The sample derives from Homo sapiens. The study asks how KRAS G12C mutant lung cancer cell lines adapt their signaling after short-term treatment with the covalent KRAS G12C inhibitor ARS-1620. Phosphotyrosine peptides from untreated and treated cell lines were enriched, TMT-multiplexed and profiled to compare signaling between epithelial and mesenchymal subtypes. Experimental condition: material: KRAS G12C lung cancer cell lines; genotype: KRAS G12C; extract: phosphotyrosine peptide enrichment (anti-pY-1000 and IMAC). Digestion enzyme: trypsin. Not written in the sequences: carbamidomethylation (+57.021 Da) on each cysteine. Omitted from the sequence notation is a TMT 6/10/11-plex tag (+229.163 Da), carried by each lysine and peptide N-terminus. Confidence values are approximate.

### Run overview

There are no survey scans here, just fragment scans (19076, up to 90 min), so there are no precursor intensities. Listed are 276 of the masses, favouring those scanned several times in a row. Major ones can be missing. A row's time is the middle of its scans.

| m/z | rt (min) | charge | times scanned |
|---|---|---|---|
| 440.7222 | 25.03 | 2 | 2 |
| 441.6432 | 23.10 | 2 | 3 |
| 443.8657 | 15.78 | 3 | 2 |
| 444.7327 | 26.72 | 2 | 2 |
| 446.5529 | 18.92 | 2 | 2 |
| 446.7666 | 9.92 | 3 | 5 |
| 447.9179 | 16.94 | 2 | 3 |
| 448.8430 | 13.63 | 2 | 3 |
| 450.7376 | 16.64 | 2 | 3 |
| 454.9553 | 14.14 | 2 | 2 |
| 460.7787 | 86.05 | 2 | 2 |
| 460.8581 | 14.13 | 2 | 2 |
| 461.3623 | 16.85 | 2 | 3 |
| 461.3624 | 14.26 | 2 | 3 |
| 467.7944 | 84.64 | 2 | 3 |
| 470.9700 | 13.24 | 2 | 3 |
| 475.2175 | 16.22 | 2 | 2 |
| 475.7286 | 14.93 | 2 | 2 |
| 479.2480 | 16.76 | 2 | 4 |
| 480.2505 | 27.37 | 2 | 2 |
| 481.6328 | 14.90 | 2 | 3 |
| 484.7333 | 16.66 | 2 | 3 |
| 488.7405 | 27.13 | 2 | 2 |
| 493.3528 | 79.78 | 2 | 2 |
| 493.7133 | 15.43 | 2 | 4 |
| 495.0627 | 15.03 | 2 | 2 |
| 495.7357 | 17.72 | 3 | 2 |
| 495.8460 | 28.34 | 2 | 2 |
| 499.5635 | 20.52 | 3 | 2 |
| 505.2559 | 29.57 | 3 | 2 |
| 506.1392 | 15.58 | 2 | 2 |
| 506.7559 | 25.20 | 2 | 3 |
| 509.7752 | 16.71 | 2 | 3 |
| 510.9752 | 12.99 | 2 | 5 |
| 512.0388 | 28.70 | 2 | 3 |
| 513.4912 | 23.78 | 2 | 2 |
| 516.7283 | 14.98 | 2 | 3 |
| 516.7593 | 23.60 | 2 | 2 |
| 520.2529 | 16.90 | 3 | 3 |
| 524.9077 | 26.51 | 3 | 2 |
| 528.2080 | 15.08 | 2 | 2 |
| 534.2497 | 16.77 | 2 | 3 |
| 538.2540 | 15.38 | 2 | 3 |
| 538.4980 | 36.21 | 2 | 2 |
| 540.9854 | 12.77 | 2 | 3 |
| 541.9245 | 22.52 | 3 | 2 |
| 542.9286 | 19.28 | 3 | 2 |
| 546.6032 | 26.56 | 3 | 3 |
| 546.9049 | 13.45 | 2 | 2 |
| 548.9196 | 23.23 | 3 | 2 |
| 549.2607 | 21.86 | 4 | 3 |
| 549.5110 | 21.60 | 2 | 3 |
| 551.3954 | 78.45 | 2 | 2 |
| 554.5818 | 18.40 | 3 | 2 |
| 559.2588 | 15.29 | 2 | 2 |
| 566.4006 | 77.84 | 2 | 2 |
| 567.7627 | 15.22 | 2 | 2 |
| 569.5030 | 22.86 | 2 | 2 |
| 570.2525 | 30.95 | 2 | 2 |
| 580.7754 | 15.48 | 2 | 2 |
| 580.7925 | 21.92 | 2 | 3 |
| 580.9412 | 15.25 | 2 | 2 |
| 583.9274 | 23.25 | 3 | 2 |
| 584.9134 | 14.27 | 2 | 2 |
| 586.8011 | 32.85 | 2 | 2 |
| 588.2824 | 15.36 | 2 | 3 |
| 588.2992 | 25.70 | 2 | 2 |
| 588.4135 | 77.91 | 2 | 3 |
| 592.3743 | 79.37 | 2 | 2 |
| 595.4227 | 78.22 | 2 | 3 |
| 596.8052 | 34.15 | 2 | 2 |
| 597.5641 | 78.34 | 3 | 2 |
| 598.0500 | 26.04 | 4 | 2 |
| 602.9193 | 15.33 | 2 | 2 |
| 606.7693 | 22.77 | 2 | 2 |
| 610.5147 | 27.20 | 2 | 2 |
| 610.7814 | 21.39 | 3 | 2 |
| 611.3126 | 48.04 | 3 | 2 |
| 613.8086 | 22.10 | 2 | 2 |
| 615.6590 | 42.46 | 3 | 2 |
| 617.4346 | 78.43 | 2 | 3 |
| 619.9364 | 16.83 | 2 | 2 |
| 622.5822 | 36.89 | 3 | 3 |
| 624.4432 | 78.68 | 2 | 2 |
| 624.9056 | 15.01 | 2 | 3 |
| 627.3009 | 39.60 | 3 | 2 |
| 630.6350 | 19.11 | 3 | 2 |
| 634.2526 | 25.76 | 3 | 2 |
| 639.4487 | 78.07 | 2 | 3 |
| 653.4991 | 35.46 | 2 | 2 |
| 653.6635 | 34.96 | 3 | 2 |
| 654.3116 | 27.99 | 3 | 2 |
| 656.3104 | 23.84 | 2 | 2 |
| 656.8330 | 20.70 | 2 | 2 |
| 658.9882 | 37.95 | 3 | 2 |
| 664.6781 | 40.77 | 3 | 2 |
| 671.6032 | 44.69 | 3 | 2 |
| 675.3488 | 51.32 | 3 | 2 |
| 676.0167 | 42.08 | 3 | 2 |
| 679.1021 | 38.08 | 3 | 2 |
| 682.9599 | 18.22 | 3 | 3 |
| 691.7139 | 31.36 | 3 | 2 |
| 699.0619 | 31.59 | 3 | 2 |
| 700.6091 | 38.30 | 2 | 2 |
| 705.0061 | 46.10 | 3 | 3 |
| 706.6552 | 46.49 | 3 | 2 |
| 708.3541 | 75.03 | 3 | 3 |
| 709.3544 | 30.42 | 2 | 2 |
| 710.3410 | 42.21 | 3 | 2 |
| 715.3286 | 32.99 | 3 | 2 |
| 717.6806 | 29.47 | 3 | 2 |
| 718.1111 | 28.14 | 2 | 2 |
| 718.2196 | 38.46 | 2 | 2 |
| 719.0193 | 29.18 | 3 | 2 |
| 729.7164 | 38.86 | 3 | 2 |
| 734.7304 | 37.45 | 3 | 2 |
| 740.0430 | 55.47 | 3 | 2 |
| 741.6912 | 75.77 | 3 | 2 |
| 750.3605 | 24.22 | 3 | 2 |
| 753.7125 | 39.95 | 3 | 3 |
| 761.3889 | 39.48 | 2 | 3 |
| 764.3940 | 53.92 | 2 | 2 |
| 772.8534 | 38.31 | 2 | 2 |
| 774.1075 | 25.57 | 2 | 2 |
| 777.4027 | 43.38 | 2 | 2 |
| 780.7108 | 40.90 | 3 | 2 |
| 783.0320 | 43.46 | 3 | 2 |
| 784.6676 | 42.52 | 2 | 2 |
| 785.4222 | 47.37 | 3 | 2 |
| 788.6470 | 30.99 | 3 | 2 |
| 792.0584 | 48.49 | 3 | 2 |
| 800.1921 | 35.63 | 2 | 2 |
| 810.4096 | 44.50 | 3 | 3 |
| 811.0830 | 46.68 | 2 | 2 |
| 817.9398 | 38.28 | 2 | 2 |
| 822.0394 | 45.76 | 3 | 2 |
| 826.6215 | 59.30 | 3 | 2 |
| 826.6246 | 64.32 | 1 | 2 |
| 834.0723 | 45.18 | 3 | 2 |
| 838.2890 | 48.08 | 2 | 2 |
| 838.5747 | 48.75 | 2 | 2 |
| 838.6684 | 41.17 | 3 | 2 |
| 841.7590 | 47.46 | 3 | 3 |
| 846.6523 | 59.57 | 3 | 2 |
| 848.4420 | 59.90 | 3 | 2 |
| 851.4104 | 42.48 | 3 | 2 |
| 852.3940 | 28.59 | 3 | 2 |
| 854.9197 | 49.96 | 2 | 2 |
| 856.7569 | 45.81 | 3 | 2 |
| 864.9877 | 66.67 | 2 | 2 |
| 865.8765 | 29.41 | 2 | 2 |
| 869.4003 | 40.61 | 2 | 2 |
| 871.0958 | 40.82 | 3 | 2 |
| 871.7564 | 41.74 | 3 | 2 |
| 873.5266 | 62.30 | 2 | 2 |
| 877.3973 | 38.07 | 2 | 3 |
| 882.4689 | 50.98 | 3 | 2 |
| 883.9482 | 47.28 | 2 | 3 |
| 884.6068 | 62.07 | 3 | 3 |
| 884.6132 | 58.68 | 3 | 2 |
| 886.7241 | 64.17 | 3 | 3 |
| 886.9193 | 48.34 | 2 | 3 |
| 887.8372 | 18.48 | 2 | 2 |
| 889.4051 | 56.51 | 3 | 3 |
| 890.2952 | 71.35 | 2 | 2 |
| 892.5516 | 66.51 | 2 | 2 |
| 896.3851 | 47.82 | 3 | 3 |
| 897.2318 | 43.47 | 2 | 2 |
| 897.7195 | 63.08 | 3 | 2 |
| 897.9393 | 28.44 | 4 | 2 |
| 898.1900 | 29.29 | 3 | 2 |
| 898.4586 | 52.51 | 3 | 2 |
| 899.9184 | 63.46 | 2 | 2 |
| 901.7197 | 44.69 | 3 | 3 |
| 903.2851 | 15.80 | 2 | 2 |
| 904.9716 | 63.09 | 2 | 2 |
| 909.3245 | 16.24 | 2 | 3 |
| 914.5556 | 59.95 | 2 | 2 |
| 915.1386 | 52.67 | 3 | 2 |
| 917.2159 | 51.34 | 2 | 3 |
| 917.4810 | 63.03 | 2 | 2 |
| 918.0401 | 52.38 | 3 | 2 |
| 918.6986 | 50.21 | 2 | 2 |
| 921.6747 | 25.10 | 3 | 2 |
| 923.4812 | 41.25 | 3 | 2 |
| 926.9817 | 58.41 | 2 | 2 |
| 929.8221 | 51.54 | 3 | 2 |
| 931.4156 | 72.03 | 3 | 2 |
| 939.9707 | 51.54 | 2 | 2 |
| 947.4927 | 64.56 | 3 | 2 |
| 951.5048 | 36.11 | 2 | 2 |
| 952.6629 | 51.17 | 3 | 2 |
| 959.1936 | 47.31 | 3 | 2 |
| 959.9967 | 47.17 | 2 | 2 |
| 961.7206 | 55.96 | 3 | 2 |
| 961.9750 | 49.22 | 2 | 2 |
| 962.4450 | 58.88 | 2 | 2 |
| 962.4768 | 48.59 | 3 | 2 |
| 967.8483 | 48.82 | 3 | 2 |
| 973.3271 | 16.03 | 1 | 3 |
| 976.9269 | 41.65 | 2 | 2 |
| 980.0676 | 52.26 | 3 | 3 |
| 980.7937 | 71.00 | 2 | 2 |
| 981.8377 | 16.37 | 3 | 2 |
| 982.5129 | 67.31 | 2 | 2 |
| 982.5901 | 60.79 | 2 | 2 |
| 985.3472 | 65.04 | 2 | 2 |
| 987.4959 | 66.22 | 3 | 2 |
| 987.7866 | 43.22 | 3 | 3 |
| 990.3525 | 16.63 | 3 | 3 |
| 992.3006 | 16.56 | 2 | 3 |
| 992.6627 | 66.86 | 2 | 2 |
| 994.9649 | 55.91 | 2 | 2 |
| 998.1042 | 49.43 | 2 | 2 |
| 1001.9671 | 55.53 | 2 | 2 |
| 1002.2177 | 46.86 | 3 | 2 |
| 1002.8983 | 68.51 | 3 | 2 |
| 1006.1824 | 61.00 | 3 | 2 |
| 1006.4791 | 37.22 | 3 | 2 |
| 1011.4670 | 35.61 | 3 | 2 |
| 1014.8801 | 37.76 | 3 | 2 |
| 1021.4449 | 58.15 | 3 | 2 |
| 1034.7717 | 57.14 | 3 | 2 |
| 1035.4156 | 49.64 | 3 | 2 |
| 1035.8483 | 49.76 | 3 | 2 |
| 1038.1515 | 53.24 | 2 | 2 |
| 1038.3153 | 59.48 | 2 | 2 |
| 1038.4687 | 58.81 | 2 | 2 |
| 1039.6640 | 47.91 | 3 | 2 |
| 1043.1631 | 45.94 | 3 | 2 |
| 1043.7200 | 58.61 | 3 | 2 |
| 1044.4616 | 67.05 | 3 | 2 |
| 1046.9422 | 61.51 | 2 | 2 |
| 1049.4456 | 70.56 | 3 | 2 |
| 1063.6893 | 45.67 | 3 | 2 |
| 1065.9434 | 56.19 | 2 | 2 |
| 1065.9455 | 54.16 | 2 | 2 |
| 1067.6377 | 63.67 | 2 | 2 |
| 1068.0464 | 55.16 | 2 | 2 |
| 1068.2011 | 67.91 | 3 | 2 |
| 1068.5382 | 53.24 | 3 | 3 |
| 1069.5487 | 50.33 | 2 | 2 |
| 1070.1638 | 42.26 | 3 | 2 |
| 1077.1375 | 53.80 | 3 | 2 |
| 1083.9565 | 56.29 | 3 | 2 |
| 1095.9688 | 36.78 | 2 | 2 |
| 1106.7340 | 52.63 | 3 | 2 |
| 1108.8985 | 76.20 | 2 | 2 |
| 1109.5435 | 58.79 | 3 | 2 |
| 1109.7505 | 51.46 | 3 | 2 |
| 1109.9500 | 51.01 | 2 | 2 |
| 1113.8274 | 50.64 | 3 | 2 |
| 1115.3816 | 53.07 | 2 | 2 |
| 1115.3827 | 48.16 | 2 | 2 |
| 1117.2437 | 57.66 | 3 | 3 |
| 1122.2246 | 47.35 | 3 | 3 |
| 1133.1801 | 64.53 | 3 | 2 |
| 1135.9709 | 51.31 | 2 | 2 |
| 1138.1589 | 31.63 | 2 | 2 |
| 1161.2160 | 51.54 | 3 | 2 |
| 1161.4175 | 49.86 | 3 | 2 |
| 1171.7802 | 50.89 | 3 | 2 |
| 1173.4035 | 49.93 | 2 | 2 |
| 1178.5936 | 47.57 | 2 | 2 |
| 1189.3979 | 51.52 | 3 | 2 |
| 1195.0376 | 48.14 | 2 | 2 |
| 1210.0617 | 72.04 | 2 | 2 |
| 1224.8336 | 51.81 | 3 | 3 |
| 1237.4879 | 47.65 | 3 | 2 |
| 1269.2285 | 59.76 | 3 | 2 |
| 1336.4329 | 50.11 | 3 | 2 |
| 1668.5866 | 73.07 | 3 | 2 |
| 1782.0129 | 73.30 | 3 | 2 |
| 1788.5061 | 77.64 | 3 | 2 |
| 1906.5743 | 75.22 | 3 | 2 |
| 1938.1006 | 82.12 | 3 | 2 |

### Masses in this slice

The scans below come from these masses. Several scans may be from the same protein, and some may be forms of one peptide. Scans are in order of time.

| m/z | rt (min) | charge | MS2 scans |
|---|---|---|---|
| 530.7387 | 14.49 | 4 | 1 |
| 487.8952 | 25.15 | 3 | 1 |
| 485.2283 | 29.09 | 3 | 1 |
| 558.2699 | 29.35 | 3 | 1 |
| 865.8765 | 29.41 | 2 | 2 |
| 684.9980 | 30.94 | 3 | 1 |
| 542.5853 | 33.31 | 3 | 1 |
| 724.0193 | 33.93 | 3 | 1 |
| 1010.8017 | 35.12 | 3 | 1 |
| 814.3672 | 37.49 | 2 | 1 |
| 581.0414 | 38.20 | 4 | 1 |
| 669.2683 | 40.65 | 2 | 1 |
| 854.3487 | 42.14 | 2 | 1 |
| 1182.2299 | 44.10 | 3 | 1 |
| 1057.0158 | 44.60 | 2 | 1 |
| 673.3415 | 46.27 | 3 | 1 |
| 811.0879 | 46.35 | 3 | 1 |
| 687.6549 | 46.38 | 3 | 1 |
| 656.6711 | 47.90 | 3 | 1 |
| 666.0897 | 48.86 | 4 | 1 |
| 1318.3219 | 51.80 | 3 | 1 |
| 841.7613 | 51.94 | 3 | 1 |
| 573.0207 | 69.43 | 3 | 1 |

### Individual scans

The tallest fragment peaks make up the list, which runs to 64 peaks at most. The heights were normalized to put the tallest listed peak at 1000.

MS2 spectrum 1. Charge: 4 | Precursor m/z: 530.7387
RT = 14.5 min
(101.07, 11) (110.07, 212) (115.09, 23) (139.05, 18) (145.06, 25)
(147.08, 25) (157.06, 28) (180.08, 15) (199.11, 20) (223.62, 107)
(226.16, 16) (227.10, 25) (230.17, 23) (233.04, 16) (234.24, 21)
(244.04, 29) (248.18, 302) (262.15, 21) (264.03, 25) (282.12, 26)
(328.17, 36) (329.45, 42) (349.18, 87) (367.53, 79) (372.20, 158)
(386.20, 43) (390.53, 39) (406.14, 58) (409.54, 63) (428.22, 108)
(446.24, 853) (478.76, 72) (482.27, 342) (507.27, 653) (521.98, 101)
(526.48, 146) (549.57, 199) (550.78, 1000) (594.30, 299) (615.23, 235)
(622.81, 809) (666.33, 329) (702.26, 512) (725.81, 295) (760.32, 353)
Explained peaks:
262.15 y2
349.18 y3
446.24 y4
223.62 y4++
725.81 b12++
428.22 y4-H2O
760.32 b13-H2O++
526.48 precursor-NH3++++
282.12 GSH internal
110.07 H immonium
230.17 tag ion
Proposed sequence: NRTY[+79.9663]SSSGSSGGSHPSSR
Certainty: less likely, 25%
From: Abl interactor 2 (ABI2, Q9NYB9), if the peptide is right

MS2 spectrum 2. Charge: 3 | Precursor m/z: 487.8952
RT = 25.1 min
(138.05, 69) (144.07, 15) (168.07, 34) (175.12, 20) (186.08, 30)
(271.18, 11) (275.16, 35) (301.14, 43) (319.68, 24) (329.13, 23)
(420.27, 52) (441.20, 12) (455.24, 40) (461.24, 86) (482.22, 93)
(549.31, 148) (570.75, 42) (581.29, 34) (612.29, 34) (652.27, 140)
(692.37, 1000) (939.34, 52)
Explained peaks:
175.12 y1
482.22 y3
581.29 y4
939.34 y6
319.68 b3++
441.20 b4++
570.75 b6++
455.24 precursor-H3PO4+++
Proposed sequence: HRDY[+79.9663]VCFR
Certainty: highly likely, 95%
From: Pecanex-like protein 1 (PCNX1, Q96RV3)

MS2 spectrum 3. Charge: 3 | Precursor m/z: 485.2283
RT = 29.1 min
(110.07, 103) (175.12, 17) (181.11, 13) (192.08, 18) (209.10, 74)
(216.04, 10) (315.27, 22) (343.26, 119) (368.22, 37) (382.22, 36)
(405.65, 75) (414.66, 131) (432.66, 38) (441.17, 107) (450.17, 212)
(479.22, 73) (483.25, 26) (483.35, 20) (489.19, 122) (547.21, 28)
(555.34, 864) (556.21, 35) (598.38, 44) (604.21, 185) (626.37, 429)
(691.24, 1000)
Explained peaks:
175.12 y1
489.19 y3
604.21 y4
691.24 y5
414.66 y6++
450.17 y7++
556.21 y9++
343.26 b1
555.34 b3
626.37 b4
382.22 b5++
483.25 b7++
405.65 y6-H2O++
441.17 y7-H2O++
547.21 y9-H2O++
598.38 a4
479.22 precursor-H2O+++
181.11 AH-CO internal
209.10 AH internal
110.07 H immonium
216.04 Y(ph) immonium
Proposed sequence: LPDAHSDY[+79.9663]AR
Certainty: almost certain, 99%
From: RNA-binding protein 14 (RBM14, Q96PK6)

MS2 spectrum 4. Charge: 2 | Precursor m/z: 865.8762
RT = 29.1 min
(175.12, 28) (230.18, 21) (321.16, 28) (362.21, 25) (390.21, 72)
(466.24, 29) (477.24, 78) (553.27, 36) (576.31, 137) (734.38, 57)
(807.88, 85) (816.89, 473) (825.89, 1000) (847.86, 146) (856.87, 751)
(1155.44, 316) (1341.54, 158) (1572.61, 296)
Explained peaks:
175.12 y1
466.24 y4
553.27 y5
1155.44 y10
1341.54 y12
477.24 b2
576.31 b3
734.38 b5
321.16 y2-NH3
816.89 precursor-H3PO4++
856.87 precursor-H2O++
Proposed sequence: CSVGTY[+79.9663]NSSGAYR
Certainty: almost certain, 98%
From: Unconventional myosin-X (MYO10, Q9HD67)

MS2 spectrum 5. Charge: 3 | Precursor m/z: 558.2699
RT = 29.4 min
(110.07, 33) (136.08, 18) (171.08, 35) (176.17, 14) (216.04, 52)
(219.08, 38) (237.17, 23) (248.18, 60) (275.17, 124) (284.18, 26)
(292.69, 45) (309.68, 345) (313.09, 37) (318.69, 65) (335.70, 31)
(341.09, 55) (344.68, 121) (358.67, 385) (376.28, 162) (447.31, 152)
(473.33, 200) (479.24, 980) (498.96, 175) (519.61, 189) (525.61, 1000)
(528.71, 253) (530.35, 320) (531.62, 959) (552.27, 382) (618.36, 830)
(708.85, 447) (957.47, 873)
Explained peaks:
376.28 y1
473.33 y2
237.17 y2++
530.35 y3
957.47 y6
479.24 y6++
275.17 b2++
358.67 b3++
528.71 b5++
618.36 b3-H3PO4
309.68 b3-H3PO4++
525.61 precursor-H3PO4+++
552.27 precursor-H2O+++
313.09 PY[+79.9663]-CO internal
341.09 PY[+79.9663] internal
136.08 Y immonium
216.04 Y(ph) immonium
Proposed sequence: YRS[+79.9663]PY[+79.9663]SGPK
Certainty: highly likely, 90%
From: RNA-binding protein 39 (RBM39, Q14498)

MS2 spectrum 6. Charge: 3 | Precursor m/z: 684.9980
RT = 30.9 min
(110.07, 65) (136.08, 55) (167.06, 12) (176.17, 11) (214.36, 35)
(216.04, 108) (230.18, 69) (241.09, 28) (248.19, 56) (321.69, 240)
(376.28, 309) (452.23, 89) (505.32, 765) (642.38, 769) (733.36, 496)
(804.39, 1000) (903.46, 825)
Explained peaks:
376.28 y1
505.32 y2
642.38 y3
321.69 y3++
733.36 b5
804.39 b6
903.46 b7
110.07 H immonium
136.08 Y immonium
216.04 Y(ph) immonium
Proposed sequence: NCTAGAVY[+79.9663]TYHEK isolated at M+1
Certainty: about even, 50%
Competing matches: NCTAGAVYTY[+79.9663]HEK isolated at M+1, less likely, 35%; NCTAGAVYT[+79.9663]YHEK isolated at M+1, less likely, 5%
From: Nitric oxide synthase-interacting protein (NOSIP, Q9Y314)

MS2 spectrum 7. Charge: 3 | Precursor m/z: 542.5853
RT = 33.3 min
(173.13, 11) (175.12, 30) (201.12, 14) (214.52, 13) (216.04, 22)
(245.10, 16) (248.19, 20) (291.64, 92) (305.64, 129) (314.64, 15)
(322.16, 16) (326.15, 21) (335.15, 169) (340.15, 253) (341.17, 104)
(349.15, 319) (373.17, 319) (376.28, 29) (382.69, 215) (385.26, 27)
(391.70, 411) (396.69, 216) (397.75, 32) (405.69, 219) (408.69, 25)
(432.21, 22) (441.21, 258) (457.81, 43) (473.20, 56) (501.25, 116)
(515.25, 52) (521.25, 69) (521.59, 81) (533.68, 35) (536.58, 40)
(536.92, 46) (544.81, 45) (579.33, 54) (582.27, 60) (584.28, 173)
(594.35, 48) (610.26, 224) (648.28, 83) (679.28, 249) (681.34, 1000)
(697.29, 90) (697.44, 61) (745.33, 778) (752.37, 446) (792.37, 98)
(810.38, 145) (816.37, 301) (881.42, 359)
Explained peaks:
175.12 y1
501.25 y3
648.28 y4
745.33 y5
373.17 y5++
816.37 y6
408.69 y6++
473.20 b1
610.26 b2
305.64 b2++
697.29 b3
349.15 b3++
810.38 b4
405.69 b4++
881.42 b5
441.21 b5++
584.28 y4-CH4SO
681.34 y5-CH4SO
341.17 y5-CH4SO++
752.37 y6-CH4SO
679.28 b3-H2O
340.15 b3-H2O++
792.37 b4-H2O
396.69 b4-H2O++
432.21 b5-H2O++
582.27 a2
521.25 precursor-CH4SO+++
536.58 precursor-H2O+++
536.92 precursor-NH3+++
173.13 SL-CO internal
201.12 SL internal
245.10 PM[+15.9949] internal
216.04 Y(ph) immonium
521.59 precursor-CH4SO+++ iso1
Proposed sequence: Y[+79.9663]HSLAPM[+15.9949]YYR
Certainty: almost certain, 99%
From: Ras-related protein Rab-5A (RAB5A, P20339) (or a close relative)

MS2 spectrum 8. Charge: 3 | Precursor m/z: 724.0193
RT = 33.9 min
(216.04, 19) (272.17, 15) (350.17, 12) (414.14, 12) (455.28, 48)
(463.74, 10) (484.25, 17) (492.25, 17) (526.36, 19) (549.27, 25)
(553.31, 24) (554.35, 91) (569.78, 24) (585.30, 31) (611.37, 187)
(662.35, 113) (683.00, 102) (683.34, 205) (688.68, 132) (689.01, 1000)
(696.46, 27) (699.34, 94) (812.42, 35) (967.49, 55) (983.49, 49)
Explained peaks:
272.17 y2
455.28 b3
554.35 b4
611.37 b5
967.49 b7
526.36 a4
216.04 Y(ph) immonium
Proposed sequence: GPAVGIY[+79.9663]NDNINTEMPR
Certainty: more likely than not, 75%
From: CUB domain-containing protein 1 (CDCP1, Q9H5V8), if the peptide is right

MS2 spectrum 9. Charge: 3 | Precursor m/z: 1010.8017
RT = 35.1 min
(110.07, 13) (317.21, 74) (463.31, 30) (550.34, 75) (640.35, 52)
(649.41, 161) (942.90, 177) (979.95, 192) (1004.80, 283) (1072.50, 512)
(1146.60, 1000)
Explained peaks:
463.31 y2
550.34 y3
649.41 y4
1146.60 y9
979.95 y15++
317.21 b1
640.35 b4
1072.50 b8
942.90 b14++
1004.80 precursor-H2O+++
110.07 H immonium
Proposed sequence: SPPESESEPY[+79.9663]TFSHPNNGDVSSK
Certainty: more likely than not, 80%
From: CUB domain-containing protein 1 (CDCP1, Q9H5V8), if the peptide is right

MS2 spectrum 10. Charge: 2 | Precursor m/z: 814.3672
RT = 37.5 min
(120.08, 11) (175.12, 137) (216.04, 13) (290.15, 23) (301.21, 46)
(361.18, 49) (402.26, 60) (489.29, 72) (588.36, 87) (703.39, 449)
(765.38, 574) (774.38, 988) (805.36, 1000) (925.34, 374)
Explained peaks:
175.12 y1
290.15 y2
361.18 y3
925.34 y7
301.21 b1
402.26 b2
489.29 b3
588.36 b4
703.39 b5
765.38 precursor-H3PO4++
805.36 precursor-H2O++
120.08 F immonium
216.04 Y(ph) immonium
Proposed sequence: ATSVDY[+79.9663]SSFADR
Certainty: highly likely, 90%
Competing matches: ATSVDYSS[+79.9663]FADR, less likely, 5%
From: Isoform 2 of C2 domain-containing protein 5 (C2CD5, Q86YS7-2)

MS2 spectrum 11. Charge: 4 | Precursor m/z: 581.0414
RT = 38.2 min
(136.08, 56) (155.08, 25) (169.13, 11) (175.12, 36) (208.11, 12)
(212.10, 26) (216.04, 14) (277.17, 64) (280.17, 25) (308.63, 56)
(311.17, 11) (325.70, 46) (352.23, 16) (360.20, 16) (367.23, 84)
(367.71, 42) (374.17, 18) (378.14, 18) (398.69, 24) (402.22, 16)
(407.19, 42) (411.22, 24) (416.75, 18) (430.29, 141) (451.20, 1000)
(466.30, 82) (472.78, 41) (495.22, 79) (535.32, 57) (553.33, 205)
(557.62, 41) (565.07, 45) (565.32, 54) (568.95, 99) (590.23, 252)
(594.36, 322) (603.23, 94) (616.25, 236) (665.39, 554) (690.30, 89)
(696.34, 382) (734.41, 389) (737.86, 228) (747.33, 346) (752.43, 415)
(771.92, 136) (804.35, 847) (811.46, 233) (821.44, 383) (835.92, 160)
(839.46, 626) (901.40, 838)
Explained peaks:
175.12 y1
360.20 y3
603.23 y4
407.19 y6++
696.34 y11++
367.23 b1
466.30 b2
553.33 b3
277.17 b3++
325.70 b4++
737.86 y12-H3PO4++
835.92 y14-H3PO4++
535.32 b3-H2O
416.75 b6-H3PO4++
136.08 Y immonium
216.04 Y(ph) immonium
Proposed sequence: HVSPVT[+79.9663]PPREVPIY[+79.9663]ANR
Certainty: almost certain, 99%
From: Disintegrin and metalloproteinase domain-containing protein 9 (ADAM9, Q13443)

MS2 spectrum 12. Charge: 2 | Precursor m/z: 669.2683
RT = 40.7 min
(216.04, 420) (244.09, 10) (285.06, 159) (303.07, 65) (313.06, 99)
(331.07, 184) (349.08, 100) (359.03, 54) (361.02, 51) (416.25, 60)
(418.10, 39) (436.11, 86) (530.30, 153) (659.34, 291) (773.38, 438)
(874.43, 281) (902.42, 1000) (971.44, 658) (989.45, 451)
Explained peaks:
349.08 y2
436.11 y3
416.25 b1
530.30 b2
659.34 b3
773.38 b4
902.42 b5
989.45 b6
331.07 y2-H2O
418.10 y3-H2O
971.44 b6-H2O
874.43 a5
244.09 NE internal
216.04 Y(ph) immonium
Proposed sequence: WNENESY[+79.9663]S
Certainty: almost certain, 98%
From: Integrin alpha-6 (ITGA6, P23229)

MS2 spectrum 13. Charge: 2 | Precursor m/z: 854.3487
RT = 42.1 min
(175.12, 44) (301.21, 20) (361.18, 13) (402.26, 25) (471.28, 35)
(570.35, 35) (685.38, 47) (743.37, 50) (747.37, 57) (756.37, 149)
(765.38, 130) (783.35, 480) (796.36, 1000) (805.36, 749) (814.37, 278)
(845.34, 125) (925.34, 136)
Against scan 10, this peptide measures about 79.96 Da heavier. Shared peaks include scan 10's y1, y3 and y7. Shifted by that mass: scan 10's b5 to 783.35.
Explained peaks:
175.12 y1
361.18 y3
925.34 y7
783.35 b5
471.28 b3-H3PO4
570.35 b4-H3PO4
685.38 b5-H3PO4
805.36 precursor-H3PO4++
845.34 precursor-H2O++
Proposed sequence: ATS[+79.9663]VDY[+79.9663]SSFADR
Certainty: more likely than not, 70%
Competing matches: ATS[+79.9663]VDYSS[+79.9663]FADR, less likely, 10%; ATS[+79.9663]VDYS[+79.9663]SFADR, less likely, 10%; AT[+79.9663]SVDY[+79.9663]SSFADR, less likely, 5%
From: Isoform 2 of C2 domain-containing protein 5 (C2CD5, Q86YS7-2)

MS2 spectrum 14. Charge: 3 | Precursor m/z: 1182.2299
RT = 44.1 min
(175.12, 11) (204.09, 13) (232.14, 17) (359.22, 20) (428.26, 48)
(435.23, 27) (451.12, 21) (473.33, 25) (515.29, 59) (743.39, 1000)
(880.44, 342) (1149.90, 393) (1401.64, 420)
Explained peaks:
175.12 y1
232.14 y2
428.26 y4
515.29 y5
743.39 y7
880.44 y8
Proposed sequence: ERPISMINEASNYNVTSDY[+79.9663]AVHPMSPVGR isolated at M+1
Certainty: less likely, 30%
Competing matches: ERPISMINEASNY[+79.9663]NVTSDYAVHPMSPVGR isolated at M+1, less likely, 25%; ERPIS[+79.9663]MINEASNYNVTSDYAVHPMSPVGR isolated at M+1, less likely, 10%; ERPISMINEASNYNVTS[+79.9663]DYAVHPMSPVGR isolated at M+1, less likely, 5%
From: Pleckstrin homology domain-containing family A member 5 (PLEKHA5, Q9HAU0), if the peptide is right

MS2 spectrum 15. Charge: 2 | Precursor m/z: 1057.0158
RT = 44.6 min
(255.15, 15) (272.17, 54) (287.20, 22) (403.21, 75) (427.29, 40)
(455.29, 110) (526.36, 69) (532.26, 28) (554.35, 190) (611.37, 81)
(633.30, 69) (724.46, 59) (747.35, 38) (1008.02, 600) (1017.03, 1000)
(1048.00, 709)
Explained peaks:
272.17 y2
403.21 y3
532.26 y4
633.30 y5
747.35 y6
554.35 b4
255.15 y2-NH3
1008.02 precursor-H3PO4++
1048.00 precursor-H2O++
Proposed sequence: PAVGIY[+79.9663]NDNINTEMPR
Certainty: highly likely, 90%
From: CUB domain-containing protein 1 (CDCP1, Q9H5V8)

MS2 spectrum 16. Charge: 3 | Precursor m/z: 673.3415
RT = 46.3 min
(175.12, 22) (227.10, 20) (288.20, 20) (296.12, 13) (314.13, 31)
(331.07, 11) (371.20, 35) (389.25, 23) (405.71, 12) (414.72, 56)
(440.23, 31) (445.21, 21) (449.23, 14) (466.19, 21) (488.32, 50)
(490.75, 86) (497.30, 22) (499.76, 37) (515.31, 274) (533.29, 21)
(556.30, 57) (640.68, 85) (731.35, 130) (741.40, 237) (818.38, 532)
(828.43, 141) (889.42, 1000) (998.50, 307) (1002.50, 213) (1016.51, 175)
Explained peaks:
175.12 y1
288.20 y2
389.25 y3
488.32 y4
731.35 y5
818.38 y6
889.42 y7
445.21 y7++
1002.50 y8
515.31 b3
741.40 b5
828.43 b6
1016.51 b8
497.30 b3-H2O
998.50 b8-H2O
640.68 precursor-H3PO4+++
227.10 PE internal
296.12 PES-H2O internal
314.13 PES internal
331.07 SY[+79.9663] internal
Proposed sequence: SPTPESSTIASY[+79.9663]VTLR
Certainty: almost certain, 99%
From: Pleckstrin homology domain-containing family A member 5 (PLEKHA5, Q9HAU0)

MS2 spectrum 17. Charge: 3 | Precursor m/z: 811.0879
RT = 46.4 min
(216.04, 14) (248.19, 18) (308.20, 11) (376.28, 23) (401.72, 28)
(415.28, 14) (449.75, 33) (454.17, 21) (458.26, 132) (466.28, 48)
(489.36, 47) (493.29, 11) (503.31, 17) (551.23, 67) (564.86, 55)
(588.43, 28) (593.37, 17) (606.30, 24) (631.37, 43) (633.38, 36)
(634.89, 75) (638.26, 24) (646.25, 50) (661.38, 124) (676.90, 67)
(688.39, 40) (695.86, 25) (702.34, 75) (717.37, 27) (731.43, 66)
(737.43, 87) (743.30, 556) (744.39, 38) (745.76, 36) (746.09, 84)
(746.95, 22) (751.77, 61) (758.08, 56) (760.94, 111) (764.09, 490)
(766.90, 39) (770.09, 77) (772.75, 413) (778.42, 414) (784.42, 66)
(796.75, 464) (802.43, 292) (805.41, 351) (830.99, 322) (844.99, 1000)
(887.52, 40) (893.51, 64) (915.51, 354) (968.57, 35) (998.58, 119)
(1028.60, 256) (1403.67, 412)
Explained peaks:
646.25 y5
743.30 y6
1403.67 y13
702.34 y13++
503.31 b3
631.37 b4
688.39 b5
802.43 b6
915.51 b7
1028.60 b8
676.90 b11++
760.94 b13++
844.99 b15++
893.51 b16++
998.58 b18++
784.42 b6-H2O
887.52 a7
778.42 precursor-H3PO4+++
805.41 precursor-NH3+++
308.20 PPL internal
454.17 PLY[+79.9663] internal
493.29 PARPA internal
551.23 PPLY[+79.9663] internal
638.26 PPLY[+79.9663]S internal
216.04 Y(ph) immonium
Proposed sequence: VSSQGNLIPARPAPAPPLY[+79.9663]SS
Certainty: highly likely, 90%
From: Disintegrin and metalloproteinase domain-containing protein 9 (ADAM9, Q13443)

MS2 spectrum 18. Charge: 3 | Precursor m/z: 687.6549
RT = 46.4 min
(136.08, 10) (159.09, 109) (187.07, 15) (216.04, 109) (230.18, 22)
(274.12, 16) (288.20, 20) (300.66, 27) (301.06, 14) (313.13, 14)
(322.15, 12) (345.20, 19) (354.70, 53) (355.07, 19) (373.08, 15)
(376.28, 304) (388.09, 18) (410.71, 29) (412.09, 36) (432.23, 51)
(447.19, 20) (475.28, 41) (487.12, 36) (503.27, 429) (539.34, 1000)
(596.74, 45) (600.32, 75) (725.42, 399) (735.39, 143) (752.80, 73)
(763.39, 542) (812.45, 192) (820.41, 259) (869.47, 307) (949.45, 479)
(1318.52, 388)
Explained peaks:
376.28 y1
539.34 y2
725.42 y3
812.45 y4
869.47 y5
345.20 b1
432.23 b2
503.27 b3
600.32 b4
763.39 b5
820.41 b6
949.45 b7
354.70 y3-NH3++
1318.52 b10-H2O
475.28 a3
735.39 a5
187.07 GE internal
274.12 SW internal
301.06 Y[+79.9663]G internal
355.07 EY[+79.9663]-H2O internal
373.08 EY[+79.9663] internal
388.09 Y[+79.9663]GS internal
447.19 PYGE internal
487.12 GEY[+79.9663]G internal
136.08 Y immonium
159.09 W immonium
216.04 Y(ph) immonium
Proposed sequence: DSAPYGEY[+79.9663]GSWYK
Certainty: almost certain, 99%
From: Kinesin light chain 2 (KLC2, Q9H0B6)

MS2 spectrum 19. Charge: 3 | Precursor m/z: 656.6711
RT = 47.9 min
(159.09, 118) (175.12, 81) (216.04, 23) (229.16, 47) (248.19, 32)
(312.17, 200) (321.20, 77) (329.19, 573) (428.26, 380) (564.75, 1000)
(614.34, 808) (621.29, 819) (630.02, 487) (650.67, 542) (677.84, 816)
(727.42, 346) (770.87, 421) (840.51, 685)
Explained peaks:
175.12 y1
329.19 y3
428.26 y4
614.34 y5
727.42 y6
840.51 y7
229.16 b2++
321.20 b4++
564.75 b7++
621.29 b8++
677.84 b9++
770.87 b10++
312.17 y3-NH3
650.67 precursor-H2O+++
159.09 W immonium
216.04 Y(ph) immonium
Proposed sequence: ARPSEY[+79.9663]DLLWVPGR
Certainty: almost certain, 99%
From: Partitioning defective 3 homolog B (PARD3B, Q8TEW8)

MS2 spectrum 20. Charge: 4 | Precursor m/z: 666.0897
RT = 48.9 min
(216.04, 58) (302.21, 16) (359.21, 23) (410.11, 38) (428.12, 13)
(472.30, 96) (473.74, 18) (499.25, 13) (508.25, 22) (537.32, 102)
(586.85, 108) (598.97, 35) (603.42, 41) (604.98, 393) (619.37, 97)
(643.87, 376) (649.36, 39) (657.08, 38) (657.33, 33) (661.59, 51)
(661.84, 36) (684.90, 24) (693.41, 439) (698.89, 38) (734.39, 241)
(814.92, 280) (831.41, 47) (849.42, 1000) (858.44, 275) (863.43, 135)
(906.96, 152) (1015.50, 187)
Explained peaks:
603.42 y3
302.21 y3++
537.32 y7++
586.85 y8++
643.87 y9++
693.41 y10++
814.92 y11++
858.44 y12++
906.96 y13++
604.98 y13+++
359.21 b1
472.30 b2
619.37 b3
734.39 b4
849.42 b5
684.90 y10-NH3++
831.41 b5-H2O
1015.50 b7-H2O
661.59 precursor-H2O++++
661.84 precursor-NH3++++
410.11 PSY[+79.9663]-H2O internal
428.12 PSY[+79.9663] internal
216.04 Y(ph) immonium
Proposed sequence: ELFDDPSY[+79.9663]VNVQNLDKAR
Certainty: highly likely, 85%
Competing matches: ELFDDPS[+79.9663]YVNVQNLDKAR, less likely, 10%
From: SHC-transforming protein 1 (SHC1, P29353)

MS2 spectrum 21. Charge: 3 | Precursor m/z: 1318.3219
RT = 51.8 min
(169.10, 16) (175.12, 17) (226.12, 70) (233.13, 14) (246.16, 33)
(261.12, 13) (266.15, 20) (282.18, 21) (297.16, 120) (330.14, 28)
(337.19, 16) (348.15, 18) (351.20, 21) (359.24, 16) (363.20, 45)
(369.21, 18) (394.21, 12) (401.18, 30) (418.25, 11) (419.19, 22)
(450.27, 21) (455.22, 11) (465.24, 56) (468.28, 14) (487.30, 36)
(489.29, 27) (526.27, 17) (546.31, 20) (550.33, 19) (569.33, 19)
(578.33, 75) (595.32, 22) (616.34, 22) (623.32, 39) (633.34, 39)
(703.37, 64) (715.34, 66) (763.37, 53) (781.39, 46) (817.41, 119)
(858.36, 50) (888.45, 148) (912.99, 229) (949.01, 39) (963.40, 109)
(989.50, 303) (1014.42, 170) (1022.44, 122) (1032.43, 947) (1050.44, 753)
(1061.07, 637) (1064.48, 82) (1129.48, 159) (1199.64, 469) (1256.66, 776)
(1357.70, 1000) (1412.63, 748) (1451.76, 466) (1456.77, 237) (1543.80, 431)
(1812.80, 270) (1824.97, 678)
Explained peaks:
175.12 y1
246.16 y2
359.24 y3
487.30 y4
616.34 y5
703.37 y6
817.41 y7
888.45 y8
989.50 y9
1199.64 y11
1256.66 y12
1357.70 y13
1456.77 y14
1543.80 y15
1824.97 y18
912.99 y18++
1061.07 y21++
418.25 b2
489.29 b3
546.31 b4
633.34 b5
963.40 b7
1050.44 b8
1412.63 b12
858.36 b6-H2O
1032.43 b8-H2O
1129.48 b9-H2O
1812.80 b16-H2O
1022.44 a8
169.10 PA internal
226.12 PQ internal
233.13 PY-CO internal
261.12 PY internal
266.15 PPA internal
282.18 PAL internal
297.16 APQ internal
330.14 PYS-H2O internal
348.15 PYS internal
363.20 PPPA internal
369.21 PALS internal
394.21 PQAP internal
419.19 APYS internal
465.24 PQAPA internal
468.28 PALSV internal
526.27 PPAPY internal
569.33 PALSVT internal
578.33 PQAPAL internal
623.32 PPPAPY internal
Proposed sequence: TSAGSY[+79.9663]SSPPPAPYSAPQAPALSVTGPITANSEQIAR isolated at M+2
Certainty: almost certain, 98%
From: TOM1-like protein 2 (TOM1L2, Q6ZVM7)

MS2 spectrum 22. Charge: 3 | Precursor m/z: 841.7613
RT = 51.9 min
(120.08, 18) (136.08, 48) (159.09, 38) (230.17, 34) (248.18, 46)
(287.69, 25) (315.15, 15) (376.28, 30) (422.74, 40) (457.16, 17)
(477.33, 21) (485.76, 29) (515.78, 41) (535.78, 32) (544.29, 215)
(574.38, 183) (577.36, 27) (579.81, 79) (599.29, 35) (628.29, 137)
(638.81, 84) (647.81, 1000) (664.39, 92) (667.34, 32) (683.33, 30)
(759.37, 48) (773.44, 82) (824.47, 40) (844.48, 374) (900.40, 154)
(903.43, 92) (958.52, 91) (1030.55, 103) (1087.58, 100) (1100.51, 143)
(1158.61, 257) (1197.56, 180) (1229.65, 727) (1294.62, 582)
Explained peaks:
628.29 y4
900.40 y7
1100.51 y9
1197.56 y10
599.29 y10++
1294.62 y11
647.81 y11++
683.33 y12++
773.44 b5
844.48 b6
1030.55 b7
1087.58 b8
1158.61 b9
1229.65 b10
638.81 y11-H2O++
315.15 AWG internal
136.08 Y immonium
159.09 W immonium
230.17 tag ion
Proposed sequence: LNTTNAWGAAPPSLGSQPLY[+79.9663]R
Certainty: almost certain, 99%
From: Probable E3 ubiquitin-protein ligase DTX2 (DTX2, Q86UW9)

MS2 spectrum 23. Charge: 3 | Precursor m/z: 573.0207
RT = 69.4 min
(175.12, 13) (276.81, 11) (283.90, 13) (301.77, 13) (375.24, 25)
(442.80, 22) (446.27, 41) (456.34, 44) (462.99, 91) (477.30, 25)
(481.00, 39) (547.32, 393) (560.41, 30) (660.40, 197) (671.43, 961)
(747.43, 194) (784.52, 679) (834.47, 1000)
Explained peaks:
175.12 y1
375.24 y3
446.27 y4
547.32 y5
660.40 y6
747.43 y7
834.47 y8
456.34 b2
671.43 b4
784.52 b5
Proposed sequence: LISQIVSSITASLR
Certainty: almost certain, 99%
From: Tubulin alpha-1B chain (TUBA1B, P68363) (or a close relative)

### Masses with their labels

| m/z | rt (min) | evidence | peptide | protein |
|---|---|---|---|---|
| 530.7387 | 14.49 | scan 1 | NRTY[+79.9663]SSSGSSGGSHPSSR (only a guess) | ABI2, if the peptide is right |
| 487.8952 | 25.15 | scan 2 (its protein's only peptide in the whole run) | HRDY[+79.9663]VCFR | PCNX1 (rests on one peptide) |
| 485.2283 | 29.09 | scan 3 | LPDAHSDY[+79.9663]AR | RBM14 |
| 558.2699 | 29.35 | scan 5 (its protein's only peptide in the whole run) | YRS[+79.9663]PY[+79.9663]SGPK | RBM39 (rests on one peptide) |
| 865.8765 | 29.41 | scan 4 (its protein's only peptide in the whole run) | CSVGTY[+79.9663]NSSGAYR | MYO10 (rests on one peptide) |
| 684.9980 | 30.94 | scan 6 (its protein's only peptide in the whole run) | NCTAGAVY[+79.9663]TYHEK isolated at M+1 (site uncertain) | NOSIP (rests on one peptide) |
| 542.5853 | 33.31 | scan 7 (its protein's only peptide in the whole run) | Y[+79.9663]HSLAPM[+15.9949]YYR | RAB5A (or a close relative) (rests on one peptide) |
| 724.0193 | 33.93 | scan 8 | GPAVGIY[+79.9663]NDNINTEMPR (uncertain) | CDCP1, if the peptide is right |
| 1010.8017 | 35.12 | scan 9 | SPPESESEPY[+79.9663]TFSHPNNGDVSSK (uncertain) | CDCP1, if the peptide is right |
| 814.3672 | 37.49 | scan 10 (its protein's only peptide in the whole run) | ATSVDY[+79.9663]SSFADR (site uncertain) | C2CD5 (rests on one peptide) |
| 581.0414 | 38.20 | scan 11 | HVSPVT[+79.9663]PPREVPIY[+79.9663]ANR | ADAM9 |
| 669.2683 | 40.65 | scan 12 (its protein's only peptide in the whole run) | WNENESY[+79.9663]S | ITGA6 (rests on one peptide) |
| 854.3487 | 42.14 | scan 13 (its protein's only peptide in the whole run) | ATS[+79.9663]VDY[+79.9663]SSFADR (site uncertain) | C2CD5 (rests on one peptide) |
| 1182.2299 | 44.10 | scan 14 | ERPISMINEASNYNVTSDY[+79.9663]AVHPMSPVGR isolated at M+1 (only a guess) | PLEKHA5, if the peptide is right |
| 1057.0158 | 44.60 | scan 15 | PAVGIY[+79.9663]NDNINTEMPR | CDCP1 |
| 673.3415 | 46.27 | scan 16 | SPTPESSTIASY[+79.9663]VTLR | PLEKHA5 |
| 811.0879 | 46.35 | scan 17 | VSSQGNLIPARPAPAPPLY[+79.9663]SS | ADAM9 |
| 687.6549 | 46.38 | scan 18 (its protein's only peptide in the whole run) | DSAPYGEY[+79.9663]GSWYK | KLC2 (rests on one peptide) |
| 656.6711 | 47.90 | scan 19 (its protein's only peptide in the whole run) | ARPSEY[+79.9663]DLLWVPGR | PARD3B (rests on one peptide) |
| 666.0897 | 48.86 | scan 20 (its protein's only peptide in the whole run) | ELFDDPSY[+79.9663]VNVQNLDKAR (site uncertain) | SHC1 (rests on one peptide) |
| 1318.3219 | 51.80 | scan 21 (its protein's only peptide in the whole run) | TSAGSY[+79.9663]SSPPPAPYSAPQAPALSVTGPITANSEQIAR isolated at M+2 | TOM1L2 (rests on one peptide) |
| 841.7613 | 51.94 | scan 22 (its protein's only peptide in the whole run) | LNTTNAWGAAPPSLGSQPLY[+79.9663]R | DTX2 (rests on one peptide) |
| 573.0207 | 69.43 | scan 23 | LISQIVSSITASLR | TUBA1B (or a close relative) |

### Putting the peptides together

- Scans 11 and 17: 2 peptides of Disintegrin and metalloproteinase domain-containing protein 9 (ADAM9, Q13443). These scans cover residues 756-772 and 797-817 of its 819 residues.